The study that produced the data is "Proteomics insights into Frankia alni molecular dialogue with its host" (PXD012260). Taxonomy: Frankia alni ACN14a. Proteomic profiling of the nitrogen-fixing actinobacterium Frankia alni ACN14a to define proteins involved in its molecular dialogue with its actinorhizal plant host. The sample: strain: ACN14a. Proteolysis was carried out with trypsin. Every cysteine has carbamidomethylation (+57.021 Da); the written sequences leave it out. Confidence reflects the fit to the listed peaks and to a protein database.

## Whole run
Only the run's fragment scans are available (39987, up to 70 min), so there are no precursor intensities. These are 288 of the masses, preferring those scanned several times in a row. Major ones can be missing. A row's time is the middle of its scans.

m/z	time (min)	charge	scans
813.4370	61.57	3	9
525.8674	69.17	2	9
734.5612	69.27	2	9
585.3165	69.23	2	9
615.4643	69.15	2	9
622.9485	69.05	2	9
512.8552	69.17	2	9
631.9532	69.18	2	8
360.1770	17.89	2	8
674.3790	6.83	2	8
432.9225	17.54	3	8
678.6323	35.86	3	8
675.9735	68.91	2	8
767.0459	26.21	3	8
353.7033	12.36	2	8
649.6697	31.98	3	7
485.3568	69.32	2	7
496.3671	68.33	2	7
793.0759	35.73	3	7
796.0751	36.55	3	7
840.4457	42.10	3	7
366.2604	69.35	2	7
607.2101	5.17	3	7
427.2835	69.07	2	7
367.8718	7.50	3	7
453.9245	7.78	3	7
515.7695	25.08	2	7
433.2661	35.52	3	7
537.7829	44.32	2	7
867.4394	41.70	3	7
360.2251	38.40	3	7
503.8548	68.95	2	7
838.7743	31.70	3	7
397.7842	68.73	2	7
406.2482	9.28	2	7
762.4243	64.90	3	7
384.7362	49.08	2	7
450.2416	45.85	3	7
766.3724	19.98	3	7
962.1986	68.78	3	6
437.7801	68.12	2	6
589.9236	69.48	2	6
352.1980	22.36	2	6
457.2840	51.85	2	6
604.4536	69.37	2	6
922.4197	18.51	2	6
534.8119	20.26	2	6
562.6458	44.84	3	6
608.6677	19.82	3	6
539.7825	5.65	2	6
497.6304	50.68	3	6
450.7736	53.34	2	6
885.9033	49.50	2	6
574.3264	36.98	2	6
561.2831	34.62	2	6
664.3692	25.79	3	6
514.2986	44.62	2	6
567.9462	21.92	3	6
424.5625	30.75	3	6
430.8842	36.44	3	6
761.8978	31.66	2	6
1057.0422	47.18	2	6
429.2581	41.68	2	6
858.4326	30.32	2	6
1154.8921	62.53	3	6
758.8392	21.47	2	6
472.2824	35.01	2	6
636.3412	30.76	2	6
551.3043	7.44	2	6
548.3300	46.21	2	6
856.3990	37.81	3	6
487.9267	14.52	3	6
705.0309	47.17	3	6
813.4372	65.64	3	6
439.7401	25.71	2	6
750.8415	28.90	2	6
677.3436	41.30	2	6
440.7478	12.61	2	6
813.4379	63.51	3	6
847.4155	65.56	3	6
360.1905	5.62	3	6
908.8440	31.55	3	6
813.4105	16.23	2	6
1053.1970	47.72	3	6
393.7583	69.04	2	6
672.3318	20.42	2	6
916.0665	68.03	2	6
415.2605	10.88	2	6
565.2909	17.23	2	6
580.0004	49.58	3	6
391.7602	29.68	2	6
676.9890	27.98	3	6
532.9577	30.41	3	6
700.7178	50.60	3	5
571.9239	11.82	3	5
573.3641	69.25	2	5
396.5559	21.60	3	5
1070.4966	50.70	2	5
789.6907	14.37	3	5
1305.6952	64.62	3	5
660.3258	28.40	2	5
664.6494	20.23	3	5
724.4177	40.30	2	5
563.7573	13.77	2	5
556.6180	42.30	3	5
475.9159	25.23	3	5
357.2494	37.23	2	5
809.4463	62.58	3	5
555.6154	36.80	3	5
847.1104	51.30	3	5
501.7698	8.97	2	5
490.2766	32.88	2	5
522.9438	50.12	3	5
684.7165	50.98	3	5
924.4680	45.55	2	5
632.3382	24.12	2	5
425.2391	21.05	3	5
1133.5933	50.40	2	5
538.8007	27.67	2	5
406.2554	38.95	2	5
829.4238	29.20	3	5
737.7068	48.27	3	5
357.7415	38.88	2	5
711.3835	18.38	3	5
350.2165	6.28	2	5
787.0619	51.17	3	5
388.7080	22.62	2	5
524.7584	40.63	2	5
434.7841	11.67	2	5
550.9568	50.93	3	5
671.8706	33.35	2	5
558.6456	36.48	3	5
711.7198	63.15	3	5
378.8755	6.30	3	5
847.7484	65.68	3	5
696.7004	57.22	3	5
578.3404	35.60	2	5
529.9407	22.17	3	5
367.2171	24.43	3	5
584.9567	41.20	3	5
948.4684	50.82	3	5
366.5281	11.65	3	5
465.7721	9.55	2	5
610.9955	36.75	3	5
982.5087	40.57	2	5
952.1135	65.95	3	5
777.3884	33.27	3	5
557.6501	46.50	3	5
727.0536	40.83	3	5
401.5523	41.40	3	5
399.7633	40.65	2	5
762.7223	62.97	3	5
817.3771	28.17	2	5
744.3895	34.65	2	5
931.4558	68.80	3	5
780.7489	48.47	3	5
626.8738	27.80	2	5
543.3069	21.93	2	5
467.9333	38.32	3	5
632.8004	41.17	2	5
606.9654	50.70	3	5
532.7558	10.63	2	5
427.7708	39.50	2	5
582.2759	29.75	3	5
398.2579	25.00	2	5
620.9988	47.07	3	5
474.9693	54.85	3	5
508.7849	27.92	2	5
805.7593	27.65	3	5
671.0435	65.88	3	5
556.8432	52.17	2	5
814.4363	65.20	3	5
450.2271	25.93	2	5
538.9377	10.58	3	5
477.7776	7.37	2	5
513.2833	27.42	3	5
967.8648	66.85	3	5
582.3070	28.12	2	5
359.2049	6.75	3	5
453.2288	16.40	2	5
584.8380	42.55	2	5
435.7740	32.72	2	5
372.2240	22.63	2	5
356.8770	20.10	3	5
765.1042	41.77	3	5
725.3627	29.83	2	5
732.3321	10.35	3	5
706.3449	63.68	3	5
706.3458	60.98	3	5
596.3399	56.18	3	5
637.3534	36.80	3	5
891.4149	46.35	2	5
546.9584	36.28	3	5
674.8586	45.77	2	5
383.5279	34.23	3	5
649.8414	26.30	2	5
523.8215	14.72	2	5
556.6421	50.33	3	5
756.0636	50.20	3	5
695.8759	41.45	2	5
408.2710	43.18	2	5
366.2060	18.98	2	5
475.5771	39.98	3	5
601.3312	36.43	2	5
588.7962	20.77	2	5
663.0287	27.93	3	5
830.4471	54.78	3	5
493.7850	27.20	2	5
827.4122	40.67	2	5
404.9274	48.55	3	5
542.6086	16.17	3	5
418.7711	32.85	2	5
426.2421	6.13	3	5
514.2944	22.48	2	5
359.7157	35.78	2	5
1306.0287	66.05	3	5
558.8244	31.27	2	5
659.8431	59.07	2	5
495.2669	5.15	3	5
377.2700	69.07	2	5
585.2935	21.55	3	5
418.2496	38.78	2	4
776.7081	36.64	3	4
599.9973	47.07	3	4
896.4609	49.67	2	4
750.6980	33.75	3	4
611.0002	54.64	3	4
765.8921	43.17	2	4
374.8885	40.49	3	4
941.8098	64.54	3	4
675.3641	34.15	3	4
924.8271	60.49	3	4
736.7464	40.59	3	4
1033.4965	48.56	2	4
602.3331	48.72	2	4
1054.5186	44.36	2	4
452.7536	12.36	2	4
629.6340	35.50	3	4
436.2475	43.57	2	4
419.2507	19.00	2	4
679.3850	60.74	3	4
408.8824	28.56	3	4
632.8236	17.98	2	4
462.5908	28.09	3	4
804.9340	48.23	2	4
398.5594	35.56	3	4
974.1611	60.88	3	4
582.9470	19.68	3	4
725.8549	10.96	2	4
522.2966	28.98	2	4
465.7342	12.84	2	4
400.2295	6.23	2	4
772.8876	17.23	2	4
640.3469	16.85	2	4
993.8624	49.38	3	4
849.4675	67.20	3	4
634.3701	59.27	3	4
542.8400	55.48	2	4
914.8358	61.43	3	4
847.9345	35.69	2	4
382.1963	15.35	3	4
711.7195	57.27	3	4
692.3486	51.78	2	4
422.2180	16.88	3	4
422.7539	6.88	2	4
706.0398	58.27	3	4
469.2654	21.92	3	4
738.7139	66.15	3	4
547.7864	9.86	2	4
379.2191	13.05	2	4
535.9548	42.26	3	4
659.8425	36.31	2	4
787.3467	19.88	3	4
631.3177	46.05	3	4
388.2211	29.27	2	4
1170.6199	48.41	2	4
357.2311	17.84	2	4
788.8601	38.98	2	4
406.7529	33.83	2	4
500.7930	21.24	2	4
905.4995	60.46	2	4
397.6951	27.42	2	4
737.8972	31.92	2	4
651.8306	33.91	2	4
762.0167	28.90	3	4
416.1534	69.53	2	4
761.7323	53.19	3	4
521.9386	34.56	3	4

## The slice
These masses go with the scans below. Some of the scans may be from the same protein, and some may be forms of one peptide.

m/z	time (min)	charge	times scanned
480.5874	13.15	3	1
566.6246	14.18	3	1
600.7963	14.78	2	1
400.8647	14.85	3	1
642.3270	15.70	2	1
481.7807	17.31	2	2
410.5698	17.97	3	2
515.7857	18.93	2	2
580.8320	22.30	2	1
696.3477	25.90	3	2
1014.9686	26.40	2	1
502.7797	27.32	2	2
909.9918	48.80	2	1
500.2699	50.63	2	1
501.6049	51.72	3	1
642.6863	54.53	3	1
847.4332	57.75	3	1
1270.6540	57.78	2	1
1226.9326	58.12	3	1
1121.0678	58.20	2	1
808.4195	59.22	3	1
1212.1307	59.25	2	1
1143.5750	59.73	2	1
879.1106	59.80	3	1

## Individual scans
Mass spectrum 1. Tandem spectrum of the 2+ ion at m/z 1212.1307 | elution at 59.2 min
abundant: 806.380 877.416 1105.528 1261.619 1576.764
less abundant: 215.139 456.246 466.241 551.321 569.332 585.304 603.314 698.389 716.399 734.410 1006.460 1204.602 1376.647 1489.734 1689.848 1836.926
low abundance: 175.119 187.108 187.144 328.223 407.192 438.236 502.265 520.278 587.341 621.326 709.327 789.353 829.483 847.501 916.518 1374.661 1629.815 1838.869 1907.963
Proposed peptide: TLISTAFISLDGVVEAPGGEAGYR (99%)
Peak identities: 175.119: y1 +R, 466.241: y4 +AGY, 709.327: y7 +GGE, 806.380: y8 +P, 877.416: y9 +A, 1006.460: y10 +E, 1105.528: y11 +V, 1204.602: y12 +V, 1261.619: y13 +G, 1376.647: y14 +D, 1489.734: y15 +L, 1576.764: y16 +S, 1689.848: y17 +I, 1836.926: y18 +F, 1907.963: y19 +A, 215.139: b2 +TL, 328.223: b3 +I, 587.341: b6 +STA, 734.410: b7 +F, 847.501: b8 +I, 789.353: y8-NH3, 569.332: b6-H2O, 716.399: b7-H2O, 829.483: b8-H2O, 916.518: b9-H2O, 187.144: a2, 407.192: internal STAF

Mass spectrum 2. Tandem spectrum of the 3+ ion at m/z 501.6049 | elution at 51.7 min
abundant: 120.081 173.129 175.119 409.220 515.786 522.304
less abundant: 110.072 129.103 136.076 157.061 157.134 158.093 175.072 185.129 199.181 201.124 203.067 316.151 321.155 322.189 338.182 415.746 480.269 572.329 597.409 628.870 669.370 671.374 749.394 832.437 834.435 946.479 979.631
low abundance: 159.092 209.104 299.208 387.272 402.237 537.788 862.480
Proposed peptide: SDLIKNYFLAYR (99%)
Peak identities: 175.119: y1 +R, 338.182: y2 +Y, 409.220: y3 +A, 522.304: y4 +L, 669.370: y5 +F, 832.437: y6 +Y, 946.479: y7 +N, 537.788: y8++ +K, 203.067: b2 +SD, 316.151: b3 +L, 671.374: b6 +IKN, 834.435: b7 +Y, 158.093: y1-NH3, 321.155: y2-NH3, 175.072: a2, 157.134: internal LA-CO, 185.129: internal LA, 120.081: F immonium, 136.076: Y immonium

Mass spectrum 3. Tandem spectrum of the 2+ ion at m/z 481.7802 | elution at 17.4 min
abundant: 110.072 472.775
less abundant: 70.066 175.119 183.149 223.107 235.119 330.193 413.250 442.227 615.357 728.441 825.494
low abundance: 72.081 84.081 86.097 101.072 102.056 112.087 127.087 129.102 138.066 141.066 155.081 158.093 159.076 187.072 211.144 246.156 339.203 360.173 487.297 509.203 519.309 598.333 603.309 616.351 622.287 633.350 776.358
Proposed peptide: HPLQQLAR (99%)
Peak identities: 175.119: y1 +R, 246.156: y2 +A, 487.297: y4 +QL, 615.357: y5 +Q, 728.441: y6 +L, 825.494: y7 +P, 413.250: y7++, 235.119: b2 +HP, 158.093: y1-NH3, 598.333: y5-NH3, 330.193: b3-H2O, 472.775: precursor-H2O++, 183.149: internal PL-CO, 211.144: internal PL, 339.203: internal PLQ, 70.066: P immonium, 86.097: L/I immonium, 101.072: Q immonium, 110.072: H immonium, 112.087: R-NH3 immonium

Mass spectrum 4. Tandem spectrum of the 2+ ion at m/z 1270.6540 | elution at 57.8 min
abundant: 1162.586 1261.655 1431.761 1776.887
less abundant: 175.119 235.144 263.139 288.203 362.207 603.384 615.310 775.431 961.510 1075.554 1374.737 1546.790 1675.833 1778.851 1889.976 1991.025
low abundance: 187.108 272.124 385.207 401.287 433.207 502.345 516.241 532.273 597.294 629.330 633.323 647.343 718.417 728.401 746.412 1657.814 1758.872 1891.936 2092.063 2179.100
Proposed peptide: YVVSTTLTEDGLVSNWGDTTILR (99%)
Peak identities: 175.119: y1 +R, 288.203: y2 +L, 401.287: y3 +I, 603.384: y5 +TT, 718.417: y6 +D, 775.431: y7 +G, 961.510: y8 +W, 1075.554: y9 +N, 1162.586: y10 +S, 1261.655: y11 +V, 1374.737: y12 +L, 1431.761: y13 +G, 1546.790: y14 +D, 1675.833: y15 +E, 1776.887: y16 +T, 1889.976: y17 +L, 1991.025: y18 +T, 2092.063: y19 +T, 2179.100: y20 +S, 263.139: b2 +YV, 362.207: b3 +V, 1657.814: y15-H2O, 1758.872: y16-H2O, 532.273: b5-H2O, 633.323: b6-H2O, 746.412: b7-H2O, 235.144: a2, 187.108: internal VS, 385.207: internal DGLV

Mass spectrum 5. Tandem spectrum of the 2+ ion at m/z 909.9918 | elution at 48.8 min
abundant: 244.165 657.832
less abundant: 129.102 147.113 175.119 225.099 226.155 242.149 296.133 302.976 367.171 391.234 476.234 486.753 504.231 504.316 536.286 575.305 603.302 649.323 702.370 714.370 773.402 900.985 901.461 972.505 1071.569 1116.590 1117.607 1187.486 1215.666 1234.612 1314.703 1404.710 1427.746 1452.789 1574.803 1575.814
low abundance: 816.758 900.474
Proposed peptide: no peptide assigned

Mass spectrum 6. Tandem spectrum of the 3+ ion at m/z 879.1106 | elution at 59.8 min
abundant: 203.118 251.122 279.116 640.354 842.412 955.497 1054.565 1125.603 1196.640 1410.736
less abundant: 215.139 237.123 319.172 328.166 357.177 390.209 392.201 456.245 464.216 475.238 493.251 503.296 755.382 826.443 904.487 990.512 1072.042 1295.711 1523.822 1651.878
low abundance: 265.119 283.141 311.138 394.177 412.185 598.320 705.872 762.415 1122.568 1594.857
Proposed peptide: FMLTYGDGVGAIDVAAVLSDHLASGR (99%)
Peak identities: 319.172: y3 +SGR, 390.209: y4 +A, 503.296: y5 +L, 640.354: y6 +H, 755.382: y7 +D, 842.412: y8 +S, 955.497: y9 +L, 1054.565: y10 +V, 1125.603: y11 +A, 1196.640: y12 +A, 1295.711: y13 +V, 1410.736: y14 +D, 705.872: y14++, 1523.822: y15 +I, 762.415: y15++, 1594.857: y16 +A, 1651.878: y17 +G, 826.443: y17++, 904.487: y19++ +GV, 990.512: y21++ +GD, 1072.042: y22++ +Y, 1122.568: y23++ +T, 279.116: b2 +FM, 392.201: b3 +L, 493.251: b4 +T, 475.238: b4-H2O, 251.122: a2, 215.139: internal LT, 237.123: internal TY-CO, 265.119: internal TY, 357.177: internal GAID

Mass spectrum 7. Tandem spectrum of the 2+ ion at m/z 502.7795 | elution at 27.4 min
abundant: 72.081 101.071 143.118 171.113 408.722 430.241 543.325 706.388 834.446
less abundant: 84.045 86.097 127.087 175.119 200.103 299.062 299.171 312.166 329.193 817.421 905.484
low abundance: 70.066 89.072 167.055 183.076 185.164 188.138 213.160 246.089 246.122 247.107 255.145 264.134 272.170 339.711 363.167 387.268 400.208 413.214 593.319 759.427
Proposed peptide: VAQYLTGPR (99%)
Peak identities: 175.119: y1 +R, 272.170: y2 +P, 329.193: y3 +G, 430.241: y4 +T, 543.325: y5 +L, 706.388: y6 +Y, 834.446: y7 +Q, 905.484: y8 +A, 171.113: b2 +VA, 299.171: b3 +Q, 255.145: y2-NH3, 312.166: y3-NH3, 413.214: y4-NH3, 817.421: y7-NH3, 408.722: y7-H2O++, 143.118: a2, 200.103: internal AQ, 363.167: internal AQY, 70.066: P immonium, 72.081: V immonium, 84.045: Q-NH3 immonium, 86.097: L/I immonium, 101.071: Q immonium

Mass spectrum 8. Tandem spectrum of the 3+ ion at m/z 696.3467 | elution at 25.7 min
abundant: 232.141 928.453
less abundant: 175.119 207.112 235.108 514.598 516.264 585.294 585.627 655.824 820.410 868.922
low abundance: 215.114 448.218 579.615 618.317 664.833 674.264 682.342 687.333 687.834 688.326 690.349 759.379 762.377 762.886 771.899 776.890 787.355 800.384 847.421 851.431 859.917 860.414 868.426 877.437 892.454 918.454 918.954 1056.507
Proposed peptide: AYVPDGRPAEGAALRDTDGR (90%)
Peak identities: 175.119: y1 +R, 232.141: y2 +G, 448.218: y4 +TD, 516.264: y10++, 664.833: y13++ +PAE, 877.437: y17++, 585.294: y17+++, 618.317: y18+++ +V, 235.108: b2 +AY, 759.379: b7, 1056.507: b10 +PAE, 820.410: b16++, 928.453: b18++ +TD, 215.114: y2-NH3, 655.824: y13-H2O++, 762.377: y15-H2O++, 868.426: y17-H2O++, 868.922: y17-NH3++, 918.454: y18-NH3++, 207.112: a2, 690.349: precursor-H2O+++, 585.627: y17+++ M+1, 918.954: y18-NH3++ M+1

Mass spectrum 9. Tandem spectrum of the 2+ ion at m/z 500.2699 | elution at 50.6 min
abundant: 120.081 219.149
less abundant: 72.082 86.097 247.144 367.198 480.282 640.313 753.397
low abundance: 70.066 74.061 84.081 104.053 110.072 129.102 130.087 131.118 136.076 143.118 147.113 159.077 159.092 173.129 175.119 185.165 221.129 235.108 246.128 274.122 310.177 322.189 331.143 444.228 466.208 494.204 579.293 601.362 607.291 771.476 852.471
Proposed peptide: FVLCLGYK (99%)
Peak identities: 147.113: y1 +K, 310.177: y2 +Y, 367.198: y3 +G, 480.282: y4 +L, 640.313: y5 +C, 753.397: y6 +L, 852.471: y7 +V, 247.144: b2 +FV, 129.102: y1-H2O, 130.087: y1-NH3, 219.149: a2, 246.128: internal LC-CO, 274.122: internal LC, 331.143: internal CLG, 444.228: internal LCLG, 494.204: internal CLGY, 72.082: V immonium, 84.081: K-NH3 immonium, 86.097: L/I immonium, 120.081: F immonium, 136.076: Y immonium

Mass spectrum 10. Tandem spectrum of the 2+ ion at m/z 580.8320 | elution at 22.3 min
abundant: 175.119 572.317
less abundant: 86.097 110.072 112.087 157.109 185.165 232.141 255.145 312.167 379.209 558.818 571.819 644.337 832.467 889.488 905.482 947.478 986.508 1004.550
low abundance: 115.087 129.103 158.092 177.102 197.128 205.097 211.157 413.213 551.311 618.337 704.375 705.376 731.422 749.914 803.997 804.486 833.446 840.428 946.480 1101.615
Proposed peptide: RVAQYLTGPR (99%)
Peak identities: 175.119: y1 +R, 905.482: y8, 1004.550: y9 +V, 618.337: b5, 731.422: b6 +L, 832.467: b7 +T, 889.488: b8 +G, 157.109: y1-H2O, 158.092: y1-NH3, 255.145: y2-NH3, 312.167: y3-NH3, 413.213: y4-NH3, 571.819: precursor-H2O++, 572.317: precursor-NH3++, 86.097: L/I immonium, 112.087: R-NH3 immonium

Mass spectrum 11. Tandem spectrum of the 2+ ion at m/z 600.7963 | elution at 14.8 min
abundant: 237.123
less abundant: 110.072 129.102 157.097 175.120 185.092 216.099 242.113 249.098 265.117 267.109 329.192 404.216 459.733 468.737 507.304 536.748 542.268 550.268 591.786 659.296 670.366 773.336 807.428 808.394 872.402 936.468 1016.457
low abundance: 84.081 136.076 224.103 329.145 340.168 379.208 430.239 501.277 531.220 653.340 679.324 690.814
Proposed peptide: TYEHYGFRK (99%)
Peak identities: 507.304: y4, 670.366: y5 +Y, 807.428: y6 +H, 404.216: y6++, 936.468: y7 +E, 468.737: y7++, 550.268: y8++ +Y, 265.117: b2 +TY, 531.220: b4 +EH, 129.102: y1-H2O, 653.340: y5-NH3, 459.733: y7-H2O++, 237.123: a2, 591.786: precursor-H2O++, 249.098: internal EH-H2O, 267.109: internal EH, 84.081: K-NH3 immonium, 110.072: H immonium, 136.076: Y immonium
Probably co-isolated: SPGSVGGCATPGR, charge 2, m/z 601.78; its peaks: 175.120: y1, 185.092: b2, 242.113: b3, 329.145: b4, 329.192: y3, 430.239: y4, 501.277: y5

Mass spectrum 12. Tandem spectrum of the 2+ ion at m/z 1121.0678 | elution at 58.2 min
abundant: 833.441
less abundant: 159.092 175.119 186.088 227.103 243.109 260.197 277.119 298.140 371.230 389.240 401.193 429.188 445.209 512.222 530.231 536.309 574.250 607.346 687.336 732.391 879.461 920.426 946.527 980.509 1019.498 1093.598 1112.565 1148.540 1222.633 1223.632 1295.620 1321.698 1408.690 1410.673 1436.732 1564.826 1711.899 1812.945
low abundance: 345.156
Proposed peptide: NAGWTFKDVEFLPEAFEIK (99%)
Peak identities: 260.197: y2 +IK, 389.240: y3 +E, 536.309: y4 +F, 607.346: y5 +A, 833.441: y7 +PE, 946.527: y8 +L, 1093.598: y9 +F, 1222.633: y10 +E, 1321.698: y11 +V, 1436.732: y12 +D, 1564.826: y13 +K, 1711.899: y14 +F, 1812.945: y15 +T, 186.088: b2 +NA, 243.109: b3 +G, 429.188: b4 +W, 920.426: b8, 1019.498: b9 +V, 1148.540: b10 +E, 1408.690: b12 +FL, 371.230: y3-H2O, 512.222: b5-H2O, 401.193: a4, 227.103: internal PE, 277.119: internal EF, 298.140: internal PEA, 345.156: internal GWT, 445.209: internal PEAF, 574.250: internal PEAFE, 687.336: internal PEAFEI, 159.092: W immonium, 1223.632: y10 M+1

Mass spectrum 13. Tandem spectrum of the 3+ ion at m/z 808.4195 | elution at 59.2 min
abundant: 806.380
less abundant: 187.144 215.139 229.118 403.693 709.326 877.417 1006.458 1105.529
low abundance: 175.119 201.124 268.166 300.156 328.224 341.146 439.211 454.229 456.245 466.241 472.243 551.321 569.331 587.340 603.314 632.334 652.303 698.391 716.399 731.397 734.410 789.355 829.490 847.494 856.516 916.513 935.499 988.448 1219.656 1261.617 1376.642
The same neutral mass as scan 1, in a different charge state and at about the same time. Recurring here: that scan's y4, y7, y8, y9, y10, y11, y13 and y14.
Proposed peptide: TLISTAFISLDGVVEAPGGEAGYR (99%)
Peak identities: 175.119: y1 +R, 466.241: y4 +AGY, 652.303: y6 +GE, 709.326: y7 +G, 806.380: y8 +P, 403.693: y8++, 877.417: y9 +A, 439.211: y9++, 1006.458: y10 +E, 1105.529: y11 +V, 1261.617: y13 +GV, 1376.642: y14 +D, 215.139: b2 +TL, 328.224: b3 +I, 587.340: b6 +STA, 734.410: b7 +F, 847.494: b8 +I, 1219.656: b12, 789.355: y8-NH3, 988.448: y10-H2O, 569.331: b6-H2O, 716.399: b7-H2O, 829.490: b8-H2O, 916.513: b9-H2O, 187.144: a2, 201.124: internal IS, 229.118: internal LD, 300.156: internal VEA, 341.146: internal PGGE

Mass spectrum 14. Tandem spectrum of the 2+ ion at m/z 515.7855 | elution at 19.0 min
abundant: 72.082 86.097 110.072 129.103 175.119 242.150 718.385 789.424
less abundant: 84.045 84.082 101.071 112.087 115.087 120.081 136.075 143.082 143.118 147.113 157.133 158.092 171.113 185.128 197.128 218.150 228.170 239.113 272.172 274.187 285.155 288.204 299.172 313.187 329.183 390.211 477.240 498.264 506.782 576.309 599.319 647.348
Proposed peptide: AAVAAAVSSGAR (99%)
Peak identities: 175.119: y1 +R, 390.211: y4 +SGA, 477.240: y5 +S, 576.309: y6 +V, 647.348: y7 +A, 718.385: y8 +A, 789.424: y9 +A, 143.082: b2 +AA, 242.150: b3 +V, 313.187: b4 +A, 158.092: y1-NH3, 115.087: a2, 506.782: precursor-H2O++, 143.118: internal AV-CO, 171.113: internal AV, 329.183: internal AAVS, 72.082: V immonium, 112.087: R-NH3 immonium

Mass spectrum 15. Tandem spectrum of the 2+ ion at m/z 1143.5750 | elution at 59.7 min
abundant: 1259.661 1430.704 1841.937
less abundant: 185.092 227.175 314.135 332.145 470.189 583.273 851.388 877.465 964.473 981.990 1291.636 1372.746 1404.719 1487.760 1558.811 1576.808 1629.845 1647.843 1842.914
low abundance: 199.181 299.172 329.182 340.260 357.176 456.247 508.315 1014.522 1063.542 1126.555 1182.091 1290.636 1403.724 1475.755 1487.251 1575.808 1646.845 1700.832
Proposed peptide: TTEIPDAADIPVVILCGGMGTR (90%)
Peak identities: 851.388: y8, 964.473: y9 +I, 1063.542: y10 +V, 1259.661: y12 +PV, 1372.746: y13 +I, 1487.760: y14 +D, 1558.811: y15 +A, 1629.845: y16 +A, 1841.937: y18 +PD, 332.145: b3 +TTE, 185.092: b2-H2O, 314.135: b3-H2O, 470.189: internal PDAAD, 583.273: internal PDAADI
Probably co-isolated: LLLANLATALFEHGGITTTEAK, charge 2, m/z 1142.63; its peaks: 227.175: b2, 340.260: b3, 877.465: y9, 1014.522: y10, 1290.636: y12, 1403.724: y13, 1575.808: y15, 1646.845: y16

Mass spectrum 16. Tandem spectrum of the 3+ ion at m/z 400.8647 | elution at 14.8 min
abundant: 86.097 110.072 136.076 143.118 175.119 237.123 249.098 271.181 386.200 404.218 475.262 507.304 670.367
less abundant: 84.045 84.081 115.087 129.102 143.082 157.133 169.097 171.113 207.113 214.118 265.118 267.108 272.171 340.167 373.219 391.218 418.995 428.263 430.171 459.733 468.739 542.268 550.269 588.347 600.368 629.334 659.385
Same neutral mass as scan 11, in a different charge state and at about the same time. The peaks in common include scan 11's b2, y4, y5, y6++, y7++ and y8++.
Proposed peptide: TYEHYGFRK (99%)
Peak identities: 507.304: y4, 670.367: y5 +Y, 404.218: y6++ +H, 468.739: y7++ +E, 550.269: y8++ +Y, 265.118: b2 +TY, 129.102: y1-H2O, 459.733: y7-H2O++, 237.123: a2, 430.171: internal YEH, 84.045: E-H2O immonium, 84.081: K-NH3 immonium, 110.072: H immonium, 136.076: Y immonium
Probably co-isolated: AAALAAASR, charge 2, m/z 401.23; its peaks: 143.082: b2, 175.119: y1, 214.118: b3, 475.262: y5, 588.347: y6, 659.385: y7

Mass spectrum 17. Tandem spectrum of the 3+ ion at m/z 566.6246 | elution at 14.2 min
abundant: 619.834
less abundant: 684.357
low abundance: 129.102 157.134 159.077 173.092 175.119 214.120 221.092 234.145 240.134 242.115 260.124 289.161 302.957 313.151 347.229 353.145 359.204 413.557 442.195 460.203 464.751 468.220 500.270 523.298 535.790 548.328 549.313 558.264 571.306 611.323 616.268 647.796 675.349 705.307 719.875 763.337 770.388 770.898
Proposed peptide: TGTAEPAAAGTTGPRPSR (99%)
Peak identities: 175.119: y1 +R, 359.204: y3 +PS, 464.751: y9++, 500.270: y10++ +A, 535.790: y11++ +A, 571.306: y12++ +A, 619.834: y13++ +P, 684.357: y14++ +E, 719.875: y15++ +A, 159.077: b2 +TG, 260.124: b3 +T, 460.203: b5 +AE, 611.323: y13-NH3++, 675.349: y14-H2O++, 242.115: b3-H2O, 313.151: b4-H2O, 442.195: b5-H2O, 173.092: internal TA, 214.120: internal AAA, 240.134: internal PAA

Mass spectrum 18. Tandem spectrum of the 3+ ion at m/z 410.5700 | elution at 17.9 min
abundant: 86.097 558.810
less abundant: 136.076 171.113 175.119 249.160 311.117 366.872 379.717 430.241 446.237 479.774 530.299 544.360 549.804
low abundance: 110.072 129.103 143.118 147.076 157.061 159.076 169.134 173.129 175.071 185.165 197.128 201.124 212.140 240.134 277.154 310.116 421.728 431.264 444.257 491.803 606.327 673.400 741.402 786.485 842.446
Proposed peptide: LGTVTGVRPSSR (99%)
Peak identities: 175.119: y1 +R, 446.237: y4 +PSS, 379.717: y7++ +GVR, 430.241: y8++ +T, 479.774: y9++ +V, 530.299: y10++ +T, 558.810: y11++ +G, 171.113: b2 +LG, 741.402: y7-NH3, 842.446: y8-NH3, 421.728: y8-NH3++, 549.804: y11-H2O++, 143.118: a2, 147.076: internal SS-CO, 157.061: internal SS-H2O, 159.076: internal GT, 173.129: internal TV-CO, 175.071: internal SS, 201.124: internal TV, 86.097: L/I immonium

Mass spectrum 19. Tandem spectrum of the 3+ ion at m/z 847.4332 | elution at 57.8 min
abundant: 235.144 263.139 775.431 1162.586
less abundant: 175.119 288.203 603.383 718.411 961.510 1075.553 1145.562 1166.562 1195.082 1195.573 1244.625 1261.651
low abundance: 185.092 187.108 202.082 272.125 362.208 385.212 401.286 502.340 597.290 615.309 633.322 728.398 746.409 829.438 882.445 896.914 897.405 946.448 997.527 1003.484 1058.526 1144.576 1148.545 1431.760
Same neutral mass as scan 4, in a different charge state and at about the same time. Shared peaks include that scan's y5, y6, y7, y8, y9, y10, y11 and y13.
Proposed peptide: YVVSTTLTEDGLVSNWGDTTILR (99%)
Peak identities: 175.119: y1 +R, 288.203: y2 +L, 401.286: y3 +I, 502.340: y4 +T, 603.383: y5 +T, 718.411: y6 +D, 775.431: y7 +G, 961.510: y8 +W, 1075.553: y9 +N, 1162.586: y10 +S, 1261.651: y11 +V, 1431.760: y13 +GL, 263.139: b2 +YV, 362.208: b3 +V, 1166.562: b11, 1058.526: y9-NH3, 1144.576: y10-H2O, 1145.562: y10-NH3, 1244.625: y11-NH3, 633.322: b6-H2O, 746.409: b7-H2O, 1148.545: b11-H2O, 235.144: a2, 187.108: internal VS, 202.082: internal SN

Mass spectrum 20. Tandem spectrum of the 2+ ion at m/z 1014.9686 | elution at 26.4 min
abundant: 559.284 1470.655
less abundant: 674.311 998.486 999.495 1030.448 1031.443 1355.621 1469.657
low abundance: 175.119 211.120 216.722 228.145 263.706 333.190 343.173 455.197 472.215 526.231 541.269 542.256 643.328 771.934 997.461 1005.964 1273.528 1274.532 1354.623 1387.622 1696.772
Proposed peptide: unassigned

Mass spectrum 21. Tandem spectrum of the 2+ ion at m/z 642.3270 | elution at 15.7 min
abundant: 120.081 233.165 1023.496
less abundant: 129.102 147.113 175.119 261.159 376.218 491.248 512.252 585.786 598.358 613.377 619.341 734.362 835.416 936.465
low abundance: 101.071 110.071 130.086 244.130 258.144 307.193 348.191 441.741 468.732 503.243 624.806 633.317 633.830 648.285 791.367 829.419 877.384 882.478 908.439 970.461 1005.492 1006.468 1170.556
Proposed peptide: LFSTTDKDTQK (99%)
Peak identities: 147.113: y1 +K, 376.218: y3 +TQ, 491.248: y4 +D, 619.341: y5 +K, 734.362: y6 +D, 835.416: y7 +T, 936.465: y8 +T, 468.732: y8++, 1023.496: y9 +S, 512.252: y9++, 1170.556: y10 +F, 585.786: y10++, 261.159: b2 +LF, 348.191: b3 +S, 908.439: b8, 129.102: y1-H2O, 130.086: y1-NH3, 258.144: y2-NH3, 1005.492: y9-H2O, 1006.468: y9-NH3, 503.243: y9-H2O++, 233.165: a2, 633.317: precursor-H2O++, 244.130: internal DK, 101.071: Q immonium, 120.081: F immonium

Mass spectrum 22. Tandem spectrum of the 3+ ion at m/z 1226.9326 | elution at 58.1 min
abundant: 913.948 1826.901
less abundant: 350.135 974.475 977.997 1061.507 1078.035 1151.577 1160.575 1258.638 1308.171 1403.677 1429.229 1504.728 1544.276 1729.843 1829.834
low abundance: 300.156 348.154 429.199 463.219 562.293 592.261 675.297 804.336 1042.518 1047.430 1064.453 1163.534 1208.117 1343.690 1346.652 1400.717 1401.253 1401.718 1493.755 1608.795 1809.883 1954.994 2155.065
Proposed peptide: YGELETEGNAVTLFAEKPPQTGWVSGGYFVFER (99%)
Peak identities: 974.475: y8, 1061.507: y9 +S, 1160.575: y10 +V, 1346.652: y11 +W, 1403.677: y12 +G, 1504.728: y13 +T, 1729.843: y15 +PQ, 1826.901: y16 +P, 913.948: y16++, 1954.994: y17 +K, 977.997: y17++, 1042.518: y18++ +E, 2155.065: y19 +A, 1078.035: y19++, 1151.577: y20++ +F, 1208.117: y21++ +L, 1258.638: y22++ +T, 1308.171: y23++ +V, 1343.690: y24++ +A, 1400.717: y25++ +N, 1429.229: y26++ +G, 1493.755: y27++ +E, 1544.276: y28++ +T, 1608.795: y29++ +E, 350.135: b3 +YGE, 463.219: b4 +L, 592.261: b5 +E, 1064.453: b10, 1163.534: b11 +V, 1809.883: y16-NH3, 675.297: b6-H2O, 804.336: b7-H2O, 1047.430: b10-NH3, 300.156: internal GEL, 348.154: internal FAE, 429.199: internal GELE

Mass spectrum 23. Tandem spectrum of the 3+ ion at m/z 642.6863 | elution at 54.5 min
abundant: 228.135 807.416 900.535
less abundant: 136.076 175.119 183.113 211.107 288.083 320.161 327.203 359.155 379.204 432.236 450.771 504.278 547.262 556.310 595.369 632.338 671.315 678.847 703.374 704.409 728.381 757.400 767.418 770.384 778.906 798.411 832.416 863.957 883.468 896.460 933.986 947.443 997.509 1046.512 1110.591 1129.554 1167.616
Proposed peptide: LNVYGVLGLTEGDAHVIR (99%)
Peak identities: 175.119: y1 +R, 595.369: y5, 767.418: y7 +GD, 896.460: y8 +E, 997.509: y9 +T, 1110.591: y10 +L, 1167.616: y11 +G, 228.135: b2 +LN, 327.203: b3 +V, 632.338: y12-NH3++, 211.107: b2-NH3, 320.161: internal VYG, 136.076: Y immonium
Probably co-isolated: SLHDAFVIVDEAQSLER, charge 3, m/z 643.66; its peaks: 504.278: y4, 671.315: b6, 703.374: y6, 770.384: b7, 832.416: y7, 883.468: b8, 947.443: y8, 1046.512: y9

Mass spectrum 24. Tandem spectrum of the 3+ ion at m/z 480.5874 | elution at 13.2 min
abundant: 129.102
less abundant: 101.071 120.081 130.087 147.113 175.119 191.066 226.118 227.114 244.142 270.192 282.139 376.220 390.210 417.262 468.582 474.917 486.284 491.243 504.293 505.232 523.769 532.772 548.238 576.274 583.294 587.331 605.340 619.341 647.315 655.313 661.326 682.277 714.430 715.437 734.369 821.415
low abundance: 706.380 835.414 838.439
Compared with scan 21, the neutral mass is about 156.10 Da heavier. Recurring here: scan 21's y1, y3, y4, y5, y6 and y7. Moved by the same mass: that scan's b2 to 417.262 (b3 here), b3 to 504.293 (b4 here).
Proposed peptide: RLFSTTDKDTQK (99%)
Peak identities: 147.113: y1 +K, 376.220: y3 +TQ, 491.243: y4 +D, 619.341: y5 +K, 734.369: y6 +D, 835.414: y7 +T, 270.192: b2 +RL, 417.262: b3 +F, 504.293: b4 +S, 605.340: b5 +T, 706.380: b6 +T, 821.415: b7 +D, 532.772: b9++ +KD, 583.294: b10++ +T, 129.102: y1-H2O, 130.087: y1-NH3, 486.284: b4-H2O, 587.331: b5-H2O, 523.769: b9-H2O++, 474.917: precursor-NH3+++, 101.071: Q immonium, 120.081: F immonium

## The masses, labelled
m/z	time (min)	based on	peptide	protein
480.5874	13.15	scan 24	RLFSTTDKDTQK	Bacterial bifunctional deaminase-reductase C-terminal domain-containing protein (Q0RI56)
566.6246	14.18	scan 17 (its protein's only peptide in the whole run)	TGTAEPAAAGTTGPRPSR	Glycosyltransferase RgtA/B/C/D-like domain-containing protein (Q0RRD2) (rests on one peptide)
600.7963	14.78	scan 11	TYEHYGFRK	Glucose-1-phosphate cytidylyltransferase (CDP-glucose pyrophosphorylase) (Q0RCG1)
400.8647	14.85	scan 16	TYEHYGFRK	Glucose-1-phosphate cytidylyltransferase (CDP-glucose pyrophosphorylase) (Q0RCG1)
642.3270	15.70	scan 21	LFSTTDKDTQK	Bacterial bifunctional deaminase-reductase C-terminal domain-containing protein (Q0RI56)
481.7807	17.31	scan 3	HPLQQLAR	Glucose-1-phosphate cytidylyltransferase (CDP-glucose pyrophosphorylase) (Q0RCG1)
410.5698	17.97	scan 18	LGTVTGVRPSSR	Glucose-1-phosphate cytidylyltransferase (CDP-glucose pyrophosphorylase) (Q0RCG1)
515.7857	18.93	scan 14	AAVAAAVSSGAR	Cytidine deaminase (Cytidine aminohydrolase) (CDA) (Q0RP72)
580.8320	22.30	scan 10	RVAQYLTGPR	Glucose-1-phosphate cytidylyltransferase (CDP-glucose pyrophosphorylase) (Q0RCG1)
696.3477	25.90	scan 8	AYVPDGRPAEGAALRDTDGR	Cytidine deaminase (Cytidine aminohydrolase) (CDA) (Q0RP72)
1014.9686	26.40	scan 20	unknown	-
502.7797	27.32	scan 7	VAQYLTGPR	Glucose-1-phosphate cytidylyltransferase (CDP-glucose pyrophosphorylase) (Q0RCG1)
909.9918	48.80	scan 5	unknown	-
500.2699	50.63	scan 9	FVLCLGYK	Glucose-1-phosphate cytidylyltransferase (CDP-glucose pyrophosphorylase) (Q0RCG1)
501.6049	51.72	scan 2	SDLIKNYFLAYR	Glucose-1-phosphate cytidylyltransferase (CDP-glucose pyrophosphorylase) (Q0RCG1)
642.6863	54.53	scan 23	LNVYGVLGLTEGDAHVIR	carbonic anhydrase (Q0RG59)
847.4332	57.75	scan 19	YVVSTTLTEDGLVSNWGDTTILR	Bacterial bifunctional deaminase-reductase C-terminal domain-containing protein (Q0RI56)
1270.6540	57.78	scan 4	YVVSTTLTEDGLVSNWGDTTILR	Bacterial bifunctional deaminase-reductase C-terminal domain-containing protein (Q0RI56)
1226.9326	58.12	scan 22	YGELETEGNAVTLFAEKPPQTGWVSGGYFVFER	Glucose-1-phosphate cytidylyltransferase (CDP-glucose pyrophosphorylase) (Q0RCG1)
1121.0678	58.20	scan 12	NAGWTFKDVEFLPEAFEIK	Bacterial bifunctional deaminase-reductase C-terminal domain-containing protein (Q0RI56)
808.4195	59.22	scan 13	TLISTAFISLDGVVEAPGGEAGYR	Bacterial bifunctional deaminase-reductase C-terminal domain-containing protein (Q0RI56)
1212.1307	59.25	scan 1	TLISTAFISLDGVVEAPGGEAGYR	Bacterial bifunctional deaminase-reductase C-terminal domain-containing protein (Q0RI56)
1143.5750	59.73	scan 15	TTEIPDAADIPVVILCGGMGTR	Glucose-1-phosphate cytidylyltransferase (CDP-glucose pyrophosphorylase) (Q0RCG1)
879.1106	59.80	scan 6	FMLTYGDGVGAIDVAAVLSDHLASGR	Glucose-1-phosphate cytidylyltransferase (CDP-glucose pyrophosphorylase) (Q0RCG1)

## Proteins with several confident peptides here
- Scans 1, 4, 12, 13, 19, 21 and 24: 5 peptides of Bacterial bifunctional deaminase-reductase C-terminal domain-containing protein (FRAAL4173, Q0RI56). These scans cover residues 3-45, 84-106 and 157-168 of its 190 residues.
- Scans 2, 3, 6, 7, 9, 10, 11, 15, 16, 18 and 22: 10 peptides of Glucose-1-phosphate cytidylyltransferase (CDP-glucose pyrophosphorylase) (FRAAL6241, Q0RCG1). These scans cover residues 8-29, 56-84, 130-210 and 228-235 of its 276 residues.
- Scans 8 and 14: 2 peptides of Cytidine deaminase (Cytidine aminohydrolase) (CDA) (FRAAL2012, Q0RP72). These scans cover residues 37-56 and 77-88 of its 134 residues.